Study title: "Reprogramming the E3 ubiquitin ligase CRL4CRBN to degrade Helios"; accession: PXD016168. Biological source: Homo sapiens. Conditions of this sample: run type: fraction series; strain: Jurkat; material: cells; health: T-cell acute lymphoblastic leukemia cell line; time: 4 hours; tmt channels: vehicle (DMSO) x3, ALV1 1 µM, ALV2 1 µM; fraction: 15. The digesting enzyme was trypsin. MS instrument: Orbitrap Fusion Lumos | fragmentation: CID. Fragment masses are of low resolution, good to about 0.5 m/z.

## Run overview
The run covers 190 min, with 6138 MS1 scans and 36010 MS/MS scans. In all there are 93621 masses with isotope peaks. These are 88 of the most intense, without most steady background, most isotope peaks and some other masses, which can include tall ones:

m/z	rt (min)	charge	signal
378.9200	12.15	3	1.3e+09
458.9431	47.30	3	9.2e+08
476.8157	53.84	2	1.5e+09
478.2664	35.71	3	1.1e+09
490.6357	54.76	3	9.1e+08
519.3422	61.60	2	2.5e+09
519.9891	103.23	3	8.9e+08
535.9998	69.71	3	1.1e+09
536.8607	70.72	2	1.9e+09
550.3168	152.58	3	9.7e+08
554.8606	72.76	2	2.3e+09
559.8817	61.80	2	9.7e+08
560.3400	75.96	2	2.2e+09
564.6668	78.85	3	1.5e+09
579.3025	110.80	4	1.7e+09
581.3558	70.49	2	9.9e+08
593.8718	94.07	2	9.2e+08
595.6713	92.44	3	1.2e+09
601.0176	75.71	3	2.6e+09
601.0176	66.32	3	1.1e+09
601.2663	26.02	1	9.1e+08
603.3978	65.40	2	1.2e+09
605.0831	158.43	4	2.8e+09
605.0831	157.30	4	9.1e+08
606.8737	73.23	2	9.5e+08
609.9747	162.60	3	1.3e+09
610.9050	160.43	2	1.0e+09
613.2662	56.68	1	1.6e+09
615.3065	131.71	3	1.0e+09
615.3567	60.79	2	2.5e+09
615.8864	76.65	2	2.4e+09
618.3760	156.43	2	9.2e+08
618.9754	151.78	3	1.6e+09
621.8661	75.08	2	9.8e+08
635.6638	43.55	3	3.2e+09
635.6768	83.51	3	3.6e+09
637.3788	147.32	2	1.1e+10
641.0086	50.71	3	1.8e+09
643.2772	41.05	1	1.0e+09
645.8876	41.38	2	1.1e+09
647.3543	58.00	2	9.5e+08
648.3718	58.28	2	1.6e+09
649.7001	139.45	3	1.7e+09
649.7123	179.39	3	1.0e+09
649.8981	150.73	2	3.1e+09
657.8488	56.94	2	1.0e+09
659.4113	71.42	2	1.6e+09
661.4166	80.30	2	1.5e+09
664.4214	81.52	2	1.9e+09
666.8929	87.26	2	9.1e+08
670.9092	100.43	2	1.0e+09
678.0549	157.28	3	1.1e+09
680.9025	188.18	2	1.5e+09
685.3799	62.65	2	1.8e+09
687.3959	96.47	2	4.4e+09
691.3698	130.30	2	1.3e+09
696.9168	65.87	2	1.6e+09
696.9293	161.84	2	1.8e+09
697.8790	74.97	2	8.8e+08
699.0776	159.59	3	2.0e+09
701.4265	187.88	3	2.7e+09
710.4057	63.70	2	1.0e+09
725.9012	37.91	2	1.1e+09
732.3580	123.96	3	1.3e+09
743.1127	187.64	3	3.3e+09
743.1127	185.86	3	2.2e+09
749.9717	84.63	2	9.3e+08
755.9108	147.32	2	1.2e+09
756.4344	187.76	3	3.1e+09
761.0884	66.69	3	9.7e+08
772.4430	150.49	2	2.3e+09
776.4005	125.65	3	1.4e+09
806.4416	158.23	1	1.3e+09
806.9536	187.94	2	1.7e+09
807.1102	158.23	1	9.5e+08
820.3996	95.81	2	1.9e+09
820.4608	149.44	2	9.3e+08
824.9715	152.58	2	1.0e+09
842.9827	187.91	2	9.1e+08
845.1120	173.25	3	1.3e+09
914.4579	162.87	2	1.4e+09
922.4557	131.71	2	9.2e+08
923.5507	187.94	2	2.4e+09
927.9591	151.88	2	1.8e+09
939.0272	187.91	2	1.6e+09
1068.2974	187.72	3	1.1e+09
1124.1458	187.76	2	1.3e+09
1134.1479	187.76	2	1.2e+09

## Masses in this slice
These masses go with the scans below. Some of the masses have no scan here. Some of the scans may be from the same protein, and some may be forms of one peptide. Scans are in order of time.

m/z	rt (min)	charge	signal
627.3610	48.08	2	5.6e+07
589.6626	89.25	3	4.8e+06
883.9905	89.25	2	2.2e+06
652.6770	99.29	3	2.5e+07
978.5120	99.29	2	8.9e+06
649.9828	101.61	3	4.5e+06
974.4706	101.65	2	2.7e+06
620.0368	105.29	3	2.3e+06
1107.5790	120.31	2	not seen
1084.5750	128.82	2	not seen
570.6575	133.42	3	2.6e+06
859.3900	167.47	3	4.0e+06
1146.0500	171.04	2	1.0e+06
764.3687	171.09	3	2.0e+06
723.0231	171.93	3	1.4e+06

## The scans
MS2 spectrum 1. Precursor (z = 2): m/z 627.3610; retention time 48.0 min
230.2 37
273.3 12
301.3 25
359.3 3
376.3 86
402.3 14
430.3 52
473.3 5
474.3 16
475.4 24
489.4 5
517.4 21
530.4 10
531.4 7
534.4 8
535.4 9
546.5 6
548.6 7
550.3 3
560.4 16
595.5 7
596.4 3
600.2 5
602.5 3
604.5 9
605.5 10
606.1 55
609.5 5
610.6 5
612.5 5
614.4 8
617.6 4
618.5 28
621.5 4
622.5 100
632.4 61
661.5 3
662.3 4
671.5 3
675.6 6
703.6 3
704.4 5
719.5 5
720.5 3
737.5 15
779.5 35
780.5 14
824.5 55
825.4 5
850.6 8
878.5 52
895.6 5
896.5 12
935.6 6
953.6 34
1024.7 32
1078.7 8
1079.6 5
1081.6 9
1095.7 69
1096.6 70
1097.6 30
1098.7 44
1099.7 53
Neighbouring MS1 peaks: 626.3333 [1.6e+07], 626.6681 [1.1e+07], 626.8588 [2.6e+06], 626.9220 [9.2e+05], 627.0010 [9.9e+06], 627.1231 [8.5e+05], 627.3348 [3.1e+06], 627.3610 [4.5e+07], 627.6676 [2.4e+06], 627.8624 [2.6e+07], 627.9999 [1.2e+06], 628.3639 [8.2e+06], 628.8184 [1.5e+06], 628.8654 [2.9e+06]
Putative peptide: [+229.1629]-AESDFVK[+229.1629]
ID confidence: confident, 99%
From: Ribosomal RNA processing protein 1 homolog B (RRP1B, Q14684)
Fragment ions:
  273.3 a1
  301.3 b1
  359.3 y1-NH3
  376.3 y1
  402.3 a2
  430.3 b2
  475.4 y2
  489.4 a3
  517.4 b3
  604.5 y3-H2O
  605.5 y3-NH3
  614.4 b4-H2O
  618.5 precursor-H2O++
  622.5 y3
  632.4 b4
  719.5 y4-H2O
  737.5 y4
  779.5 b5
  780.5 b5 isotope
  824.5 y5
  825.4 y5 isotope
  850.6 a6
  878.5 b6
  935.6 y6-H2O
  953.6 y6

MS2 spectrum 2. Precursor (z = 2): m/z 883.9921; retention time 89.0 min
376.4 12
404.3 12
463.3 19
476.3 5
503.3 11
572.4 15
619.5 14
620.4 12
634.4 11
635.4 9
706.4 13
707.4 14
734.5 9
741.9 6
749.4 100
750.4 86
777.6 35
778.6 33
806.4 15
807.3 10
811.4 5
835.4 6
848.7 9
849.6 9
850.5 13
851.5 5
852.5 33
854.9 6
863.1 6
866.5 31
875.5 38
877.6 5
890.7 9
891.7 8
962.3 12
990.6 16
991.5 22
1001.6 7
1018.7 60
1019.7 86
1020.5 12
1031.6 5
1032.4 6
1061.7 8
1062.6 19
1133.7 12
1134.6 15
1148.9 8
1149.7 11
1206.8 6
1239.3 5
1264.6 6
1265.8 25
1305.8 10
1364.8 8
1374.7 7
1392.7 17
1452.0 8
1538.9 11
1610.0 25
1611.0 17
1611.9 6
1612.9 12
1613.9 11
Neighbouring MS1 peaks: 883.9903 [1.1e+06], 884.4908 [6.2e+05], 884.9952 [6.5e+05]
Putative peptide: [+229.1629]-SSVMDGAIASGVSK[+229.1629]
ID confidence: confident, 99%
From: WD repeat-containing protein 20 (WDR20, Q8TBZ3)
Fragment ions:
  376.4 y1
  404.3 b2
  463.3 y2
  503.3 b3
  619.5 y4
  634.4 b4
  706.4 y5
  749.4 b5
  777.6 y6
  806.4 b6
  807.3 b6 isotope
  877.6 b7
  890.7 y7
  990.6 b8
  1001.6 y9-NH3
  1018.7 y9
  1061.7 b9
  1133.7 y10
  1264.6 y11
  1374.7 b13-NH3

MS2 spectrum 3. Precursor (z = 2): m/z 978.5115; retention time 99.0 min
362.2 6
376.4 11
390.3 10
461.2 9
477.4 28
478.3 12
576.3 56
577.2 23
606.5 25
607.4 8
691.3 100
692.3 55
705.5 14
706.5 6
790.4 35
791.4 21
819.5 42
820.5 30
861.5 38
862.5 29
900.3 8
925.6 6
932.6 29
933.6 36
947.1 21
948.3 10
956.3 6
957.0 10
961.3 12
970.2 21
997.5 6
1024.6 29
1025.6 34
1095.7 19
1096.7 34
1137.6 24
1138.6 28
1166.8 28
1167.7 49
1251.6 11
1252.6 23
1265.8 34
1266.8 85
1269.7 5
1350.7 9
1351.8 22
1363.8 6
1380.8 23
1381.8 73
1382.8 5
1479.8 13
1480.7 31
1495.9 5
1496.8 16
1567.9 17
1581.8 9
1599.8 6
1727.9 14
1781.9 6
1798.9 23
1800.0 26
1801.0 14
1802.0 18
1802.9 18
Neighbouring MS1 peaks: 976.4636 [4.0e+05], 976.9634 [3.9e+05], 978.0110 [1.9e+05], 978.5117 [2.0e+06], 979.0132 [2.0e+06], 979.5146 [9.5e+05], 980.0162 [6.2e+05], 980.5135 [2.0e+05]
Putative peptide: [+229.1629]-C[+57.0215]ADDVAYINVETK[+229.1629]
ID confidence: confident, 99%
From: GSK3B-interacting protein (GSKIP, Q9P0R6)
Fragment ions:
  362.2 a1
  376.4 y1
  390.3 b1
  461.2 b2
  477.4 y2
  478.3 y2 isotope
  576.3 b3
  577.2 b3 isotope
  606.5 y3
  607.4 y3 isotope
  691.3 b4
  692.3 b4 isotope
  705.5 y4
  706.5 y4 isotope
  790.4 b5
  791.4 b5 isotope
  819.5 y5
  861.5 b6
  932.6 y6
  1024.6 b7
  1095.7 y7
  1137.6 b8
  1166.8 y8
  1251.6 b9
  1265.8 y9
  1350.7 b10
  1363.8 y10-NH3
  1380.8 y10
  1479.8 b11
  1495.9 y11

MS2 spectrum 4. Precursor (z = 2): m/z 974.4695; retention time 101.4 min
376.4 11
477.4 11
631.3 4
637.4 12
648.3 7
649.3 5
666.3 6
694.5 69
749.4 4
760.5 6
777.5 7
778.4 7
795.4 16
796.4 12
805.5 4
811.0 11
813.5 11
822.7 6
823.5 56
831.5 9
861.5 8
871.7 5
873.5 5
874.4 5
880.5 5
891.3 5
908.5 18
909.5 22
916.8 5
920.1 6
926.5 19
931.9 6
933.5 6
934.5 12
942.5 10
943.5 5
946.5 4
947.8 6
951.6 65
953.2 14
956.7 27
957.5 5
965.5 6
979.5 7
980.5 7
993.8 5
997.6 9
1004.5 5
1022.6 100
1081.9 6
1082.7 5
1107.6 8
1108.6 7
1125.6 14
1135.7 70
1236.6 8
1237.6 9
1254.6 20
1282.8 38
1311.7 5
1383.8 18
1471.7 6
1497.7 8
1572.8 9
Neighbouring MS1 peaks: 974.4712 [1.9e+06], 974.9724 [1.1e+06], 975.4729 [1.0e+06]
Putative peptide: TSDFNTFLAQEGC[+57.0215]TK[+229.1629]
ID confidence: confident, 99%
From: Cysteine and histidine-rich domain-containing protein 1 (CHORDC1, Q9UHD1)
Fragment ions:
  376.4 y1
  477.4 y2
  637.4 y3
  648.3 b6-H2O
  666.3 b6
  694.5 y4
  749.4 y11++
  795.4 b7-H2O
  805.5 y5-H2O
  813.5 b7
  823.5 y5
  880.5 y13++
  908.5 b8-H2O
  909.5 b8-NH3
  926.5 b8
  933.5 y6-H2O
  934.5 y6-NH3
  951.6 y6
  965.5 precursor-H2O++
  979.5 b9-H2O
  980.5 b9-NH3
  997.6 b9
  1004.5 y7-H2O
  1022.6 y7
  1107.6 b10-H2O
  1125.6 b10
  1135.7 y8
  1236.6 b11-H2O
  1237.6 b11-NH3
  1254.6 b11
  1282.8 y9
  1311.7 b12
  1383.8 y10
  1471.7 b13
  1497.7 y11
  1572.8 b14

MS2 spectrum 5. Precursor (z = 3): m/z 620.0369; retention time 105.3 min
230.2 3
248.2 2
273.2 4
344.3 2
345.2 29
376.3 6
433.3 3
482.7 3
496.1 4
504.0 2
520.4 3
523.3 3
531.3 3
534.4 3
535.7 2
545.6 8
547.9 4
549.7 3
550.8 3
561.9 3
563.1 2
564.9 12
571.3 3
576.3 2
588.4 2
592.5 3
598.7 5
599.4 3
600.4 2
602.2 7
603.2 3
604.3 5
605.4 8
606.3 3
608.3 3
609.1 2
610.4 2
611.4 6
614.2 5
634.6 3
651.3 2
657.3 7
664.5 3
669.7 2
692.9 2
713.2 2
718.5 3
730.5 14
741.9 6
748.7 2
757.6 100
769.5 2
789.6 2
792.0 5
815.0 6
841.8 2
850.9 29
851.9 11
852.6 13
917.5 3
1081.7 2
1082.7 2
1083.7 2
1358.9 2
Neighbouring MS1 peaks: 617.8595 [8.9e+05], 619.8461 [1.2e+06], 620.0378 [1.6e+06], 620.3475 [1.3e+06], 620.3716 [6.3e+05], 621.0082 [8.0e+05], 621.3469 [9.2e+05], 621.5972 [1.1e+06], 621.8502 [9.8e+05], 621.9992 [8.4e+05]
Putative peptide: unassigned

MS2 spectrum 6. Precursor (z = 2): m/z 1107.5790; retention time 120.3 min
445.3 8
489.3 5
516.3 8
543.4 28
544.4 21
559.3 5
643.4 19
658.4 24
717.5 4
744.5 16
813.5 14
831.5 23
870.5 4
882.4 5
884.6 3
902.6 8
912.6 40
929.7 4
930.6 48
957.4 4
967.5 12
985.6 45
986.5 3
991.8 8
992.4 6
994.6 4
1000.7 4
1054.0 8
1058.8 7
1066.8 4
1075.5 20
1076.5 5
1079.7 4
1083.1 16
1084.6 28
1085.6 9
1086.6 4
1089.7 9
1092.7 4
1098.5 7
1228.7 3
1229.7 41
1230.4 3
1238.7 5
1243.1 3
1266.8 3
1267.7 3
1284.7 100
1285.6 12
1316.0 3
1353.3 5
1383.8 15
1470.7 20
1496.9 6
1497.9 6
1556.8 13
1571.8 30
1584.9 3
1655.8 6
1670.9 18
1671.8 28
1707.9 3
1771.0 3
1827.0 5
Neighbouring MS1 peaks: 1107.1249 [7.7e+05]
Putative peptide: [+229.1629]-GTGVVTSVPSDS[+27.9949]PDDIAALR
ID confidence: fairly confident, 90%
From: Leucine--tRNA ligase, cytoplasmic (LARS1, Q9P2J5)
Fragment ions:
  445.3 b3
  516.3 a4
  543.4 y5
  544.4 b4
  643.4 b5
  658.4 y6
  744.5 b6
  813.5 b7-H2O
  831.5 b7
  870.5 y8
  902.6 a8
  912.6 b8-H2O
  930.6 b8
  967.5 y9-H2O
  985.6 y9
  986.5 y9 isotope
  1229.7 b11
  1266.8 y12-H2O
  1284.7 y12
  1285.6 y12 isotope
  1383.8 y13
  1470.7 y14
  1556.8 b14
  1571.8 y15
  1670.9 y16
  1671.8 b15
  1827.0 y18

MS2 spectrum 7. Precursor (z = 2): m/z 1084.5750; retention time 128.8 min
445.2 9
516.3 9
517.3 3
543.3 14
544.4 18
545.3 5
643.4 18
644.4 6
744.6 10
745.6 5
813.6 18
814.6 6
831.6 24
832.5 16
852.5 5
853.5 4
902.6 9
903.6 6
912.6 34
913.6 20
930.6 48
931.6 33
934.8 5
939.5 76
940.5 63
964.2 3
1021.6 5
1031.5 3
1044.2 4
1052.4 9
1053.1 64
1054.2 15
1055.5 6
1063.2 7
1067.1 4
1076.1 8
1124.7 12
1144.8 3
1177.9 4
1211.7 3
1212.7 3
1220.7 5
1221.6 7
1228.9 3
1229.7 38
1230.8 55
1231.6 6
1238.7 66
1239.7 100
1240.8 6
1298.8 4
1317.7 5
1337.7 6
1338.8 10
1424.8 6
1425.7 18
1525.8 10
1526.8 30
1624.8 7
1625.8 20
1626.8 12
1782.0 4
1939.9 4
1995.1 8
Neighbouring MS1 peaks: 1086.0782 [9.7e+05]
Putative peptide: [+229.1629]-GTGVVTSVPSDSPD[-18.0106]DIAALR
ID confidence: doubtful, 30%
Competing matches: [+229.1629]-GTGVVTSVPSDSPDD[-18.0106]IAALR [doubtful, 30%]; [+229.1629]-GTGVVTSVPSDS[-18.0106]PDDIAALR [doubtful, 25%]
From: Leucine--tRNA ligase, cytoplasmic (LARS1, Q9P2J5)
Fragment ions for the leading candidate:
  445.2 b3
  516.3 a4
  543.3 y5
  544.4 b4
  545.3 b4 isotope
  643.4 b5
  644.4 b5 isotope
  744.6 b6
  745.6 b6 isotope
  831.6 b7
  832.5 b7 isotope
  852.5 y8
  902.6 a8
  912.6 b8-H2O
  913.6 b8-H2O isotope
  930.6 b8
  931.6 b8 isotope
  939.5 y9
  1211.7 b11-H2O
  1212.7 b11-NH3
  1220.7 y12-H2O
  1221.6 y12-NH3
  1229.7 b11
  1238.7 y12
  1298.8 b12-H2O
  1337.7 y13
  1424.8 y14
  1525.8 y15
  1624.8 y16
  1625.8 b15
  1626.8 b15 isotope
  1782.0 a17

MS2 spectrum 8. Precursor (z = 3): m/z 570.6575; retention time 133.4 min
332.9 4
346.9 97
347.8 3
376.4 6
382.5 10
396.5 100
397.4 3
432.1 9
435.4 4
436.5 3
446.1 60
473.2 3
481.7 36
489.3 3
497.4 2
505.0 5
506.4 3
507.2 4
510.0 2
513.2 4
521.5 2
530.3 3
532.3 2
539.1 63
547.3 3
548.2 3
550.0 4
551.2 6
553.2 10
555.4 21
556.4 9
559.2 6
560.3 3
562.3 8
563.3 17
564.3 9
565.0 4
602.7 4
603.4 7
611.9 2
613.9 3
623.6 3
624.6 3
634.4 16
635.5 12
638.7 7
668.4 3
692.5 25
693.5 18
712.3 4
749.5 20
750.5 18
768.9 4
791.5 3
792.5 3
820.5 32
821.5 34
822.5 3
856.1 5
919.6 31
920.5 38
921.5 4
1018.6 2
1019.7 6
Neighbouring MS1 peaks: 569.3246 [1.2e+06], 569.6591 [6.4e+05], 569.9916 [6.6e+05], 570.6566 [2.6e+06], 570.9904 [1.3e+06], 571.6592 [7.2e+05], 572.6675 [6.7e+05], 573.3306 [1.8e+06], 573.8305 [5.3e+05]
Putative peptide: [+229.1629]-PVEHVVADAGAFLR
ID confidence: confident, 99%
From: RNA-binding protein NOB1 (NOB1, Q9ULX3)
Fragment ions:
  346.9 b4++
  396.5 b5++
  435.4 y3
  446.1 b6++
  481.7 b7++
  506.4 y4
  510.0 y10++
  539.1 b8++
  555.4 b3
  556.4 b3 isotope
  563.3 y5
  634.4 y6
  692.5 b4 or y13++
  749.5 y7
  791.5 b5
  820.5 y8
  919.6 y9
  1018.6 y10

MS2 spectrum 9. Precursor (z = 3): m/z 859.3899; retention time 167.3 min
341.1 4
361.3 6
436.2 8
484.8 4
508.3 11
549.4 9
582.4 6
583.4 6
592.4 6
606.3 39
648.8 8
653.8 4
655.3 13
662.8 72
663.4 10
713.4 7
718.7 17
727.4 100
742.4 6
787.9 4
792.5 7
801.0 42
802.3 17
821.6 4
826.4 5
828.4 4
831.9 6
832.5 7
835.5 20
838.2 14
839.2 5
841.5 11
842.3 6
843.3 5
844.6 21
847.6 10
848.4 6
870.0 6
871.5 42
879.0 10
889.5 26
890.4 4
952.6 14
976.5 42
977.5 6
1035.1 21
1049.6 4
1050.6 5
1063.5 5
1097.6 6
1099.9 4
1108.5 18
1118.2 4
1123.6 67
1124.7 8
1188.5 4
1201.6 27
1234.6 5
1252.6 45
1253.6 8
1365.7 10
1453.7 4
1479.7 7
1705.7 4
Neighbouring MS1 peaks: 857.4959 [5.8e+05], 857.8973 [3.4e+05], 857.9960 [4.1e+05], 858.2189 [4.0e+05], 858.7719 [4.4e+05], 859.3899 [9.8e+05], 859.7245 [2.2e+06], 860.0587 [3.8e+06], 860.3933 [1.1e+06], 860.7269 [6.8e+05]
Putative peptide: [+229.1629]-GHSAC[+57.0215]EPENLEFSSFM[+15.9949]FWR
ID confidence: confident, 99%
From: RNA-binding protein NOB1 (NOB1, Q9ULX3)
Fragment ions:
  361.3 y2
  436.2 b6++
  484.8 b7++
  508.3 y3
  549.4 b8++
  582.4 b4
  606.3 b9++
  655.3 y4
  662.8 b10++
  718.7 b11-H2O++ or b11-NH3++
  727.4 b11++
  742.4 b5
  801.0 b12++
  802.3 y5
  835.5 b13-H2O++
  844.6 b13++ or y13-H2O++
  871.5 b6
  879.0 b14-H2O++
  889.5 y6
  890.4 y6 isotope
  952.6 b15-H2O++
  976.5 y7
  977.5 y7 isotope
  1035.1 b16++
  1097.6 b8
  1108.5 b17++
  1123.6 y8
  1124.7 y8 isotope
  1201.6 b18++
  1234.6 y9-H2O
  1252.6 y9
  1253.6 y9 isotope
  1365.7 y10
  1453.7 b11
  1479.7 y11
  1705.7 y13

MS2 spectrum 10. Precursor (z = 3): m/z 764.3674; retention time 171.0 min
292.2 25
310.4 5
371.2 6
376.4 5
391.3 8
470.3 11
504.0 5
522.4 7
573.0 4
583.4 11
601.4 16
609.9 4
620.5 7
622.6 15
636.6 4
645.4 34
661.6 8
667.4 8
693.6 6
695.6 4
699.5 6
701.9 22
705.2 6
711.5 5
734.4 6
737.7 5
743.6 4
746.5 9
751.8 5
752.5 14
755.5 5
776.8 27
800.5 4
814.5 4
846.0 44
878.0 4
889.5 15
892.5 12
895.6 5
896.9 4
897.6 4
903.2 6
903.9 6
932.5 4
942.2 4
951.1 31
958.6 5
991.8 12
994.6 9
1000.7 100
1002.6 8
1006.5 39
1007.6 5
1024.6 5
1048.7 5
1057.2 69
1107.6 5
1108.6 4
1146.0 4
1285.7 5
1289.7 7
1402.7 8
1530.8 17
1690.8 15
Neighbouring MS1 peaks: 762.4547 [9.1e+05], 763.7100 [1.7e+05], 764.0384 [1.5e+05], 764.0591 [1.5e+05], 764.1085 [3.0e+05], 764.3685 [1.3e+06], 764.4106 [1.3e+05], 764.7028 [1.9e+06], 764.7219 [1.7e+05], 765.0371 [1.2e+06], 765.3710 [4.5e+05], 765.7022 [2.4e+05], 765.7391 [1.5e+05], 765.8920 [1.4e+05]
Putative peptide: [+229.1629]-YEPDSANPDALQC[+57.0215]PIVLC[+57.0215]
ID confidence: confident, 99%
From: RNA cytosine C(5)-methyltransferase NSUN2 (NSUN2, Q08J23)
Fragment ions:
  292.2 y2
  391.3 y3
  522.4 b2
  583.4 y5-H2O
  601.4 y5
  609.9 b9++
  645.4 b10++
  701.9 b11++
  734.4 b4
  846.0 b13++
  889.5 y7
  892.5 b6
  951.1 b15++
  991.8 b16-H2O++
  1000.7 b16++
  1002.6 y8
  1006.5 b7
  1007.6 b7 isotope
  1057.2 b17++
  1285.7 y11
  1289.7 b10
  1402.7 b11
  1530.8 b12
  1690.8 b13

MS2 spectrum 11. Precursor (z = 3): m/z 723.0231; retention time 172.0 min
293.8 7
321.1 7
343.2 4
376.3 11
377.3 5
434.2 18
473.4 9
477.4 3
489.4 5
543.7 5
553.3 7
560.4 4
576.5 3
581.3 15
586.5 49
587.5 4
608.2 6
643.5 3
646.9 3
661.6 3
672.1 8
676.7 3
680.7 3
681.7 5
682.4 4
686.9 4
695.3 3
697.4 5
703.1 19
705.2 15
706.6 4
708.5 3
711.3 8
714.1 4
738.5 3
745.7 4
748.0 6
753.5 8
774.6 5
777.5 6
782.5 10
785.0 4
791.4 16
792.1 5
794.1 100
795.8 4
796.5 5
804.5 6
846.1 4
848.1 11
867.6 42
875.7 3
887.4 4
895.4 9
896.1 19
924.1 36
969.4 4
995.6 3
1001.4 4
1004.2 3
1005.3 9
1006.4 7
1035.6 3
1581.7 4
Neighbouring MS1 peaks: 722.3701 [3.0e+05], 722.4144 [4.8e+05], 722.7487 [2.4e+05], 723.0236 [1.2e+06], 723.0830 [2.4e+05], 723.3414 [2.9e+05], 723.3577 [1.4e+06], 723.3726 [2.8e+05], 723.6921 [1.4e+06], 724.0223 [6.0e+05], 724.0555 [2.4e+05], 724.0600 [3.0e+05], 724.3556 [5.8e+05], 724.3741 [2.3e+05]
Putative peptide: C[+57.0215]C[+57.0215]LFPFGLHC[+57.0215]TGMPIK[+229.1629]
ID confidence: confident, 99%
From: Leucine--tRNA ligase, cytoplasmic (LARS1, Q9P2J5)
Fragment ions:
  293.8 y3++
  321.1 b2
  376.3 y1
  434.2 b3
  489.4 y2
  553.3 a4
  581.3 b4
  586.5 y3
  587.5 y3 isotope
  643.5 y9++
  646.9 b10++
  672.1 y10++
  697.4 b11++
  774.6 y5
  782.5 b13-H2O++
  785.0 y12-H2O++
  791.4 b13++
  794.1 y12++
  867.6 y13++
  875.7 y6
  887.4 b15-H2O++
  924.1 y14++
  1004.2 y15++
  1035.6 y7
  1581.7 b13

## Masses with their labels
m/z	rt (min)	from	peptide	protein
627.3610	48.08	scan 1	[+229.1629]-AESDFVK[+229.1629]	RRP1B
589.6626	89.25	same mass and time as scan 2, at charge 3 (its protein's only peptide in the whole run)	[+229.1629]-SSVMDGAIASGVSK[+229.1629]	WDR20 (rests on one peptide)
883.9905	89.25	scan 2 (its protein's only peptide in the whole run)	[+229.1629]-SSVMDGAIASGVSK[+229.1629]	WDR20 (rests on one peptide)
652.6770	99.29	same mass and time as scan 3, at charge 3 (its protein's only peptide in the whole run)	[+229.1629]-C[+57.0215]ADDVAYINVETK[+229.1629]	GSKIP (rests on one peptide)
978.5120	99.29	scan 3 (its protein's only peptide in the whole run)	[+229.1629]-C[+57.0215]ADDVAYINVETK[+229.1629]	GSKIP (rests on one peptide)
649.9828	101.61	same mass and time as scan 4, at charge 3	TSDFNTFLAQEGC[+57.0215]TK[+229.1629]	CHORDC1
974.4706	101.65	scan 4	TSDFNTFLAQEGC[+57.0215]TK[+229.1629]	CHORDC1
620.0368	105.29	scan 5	unknown	-
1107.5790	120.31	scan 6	[+229.1629]-GTGVVTSVPSDS[+27.9949]PDDIAALR	LARS1
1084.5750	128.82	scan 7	[+229.1629]-GTGVVTSVPSDSPD[-18.0106]DIAALR (site uncertain)	LARS1
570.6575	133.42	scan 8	[+229.1629]-PVEHVVADAGAFLR	NOB1
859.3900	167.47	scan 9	[+229.1629]-GHSAC[+57.0215]EPENLEFSSFM[+15.9949]FWR	NOB1
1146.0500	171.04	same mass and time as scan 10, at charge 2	[+229.1629]-YEPDSANPDALQC[+57.0215]PIVLC[+57.0215]	NSUN2
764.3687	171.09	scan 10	[+229.1629]-YEPDSANPDALQC[+57.0215]PIVLC[+57.0215]	NSUN2
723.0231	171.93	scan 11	C[+57.0215]C[+57.0215]LFPFGLHC[+57.0215]TGMPIK[+229.1629]	LARS1

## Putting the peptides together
- Scans 6, 7 and 11: 2 peptides of Leucine--tRNA ligase, cytoplasmic (LARS1, Q9P2J5). These scans cover residues 83-98 and 385-404 of its 1176 residues.
- Scans 8 and 9: 2 peptides of RNA-binding protein NOB1 (NOB1, Q9ULX3). These scans cover residues 3-16 and 143-161 of its 412 residues.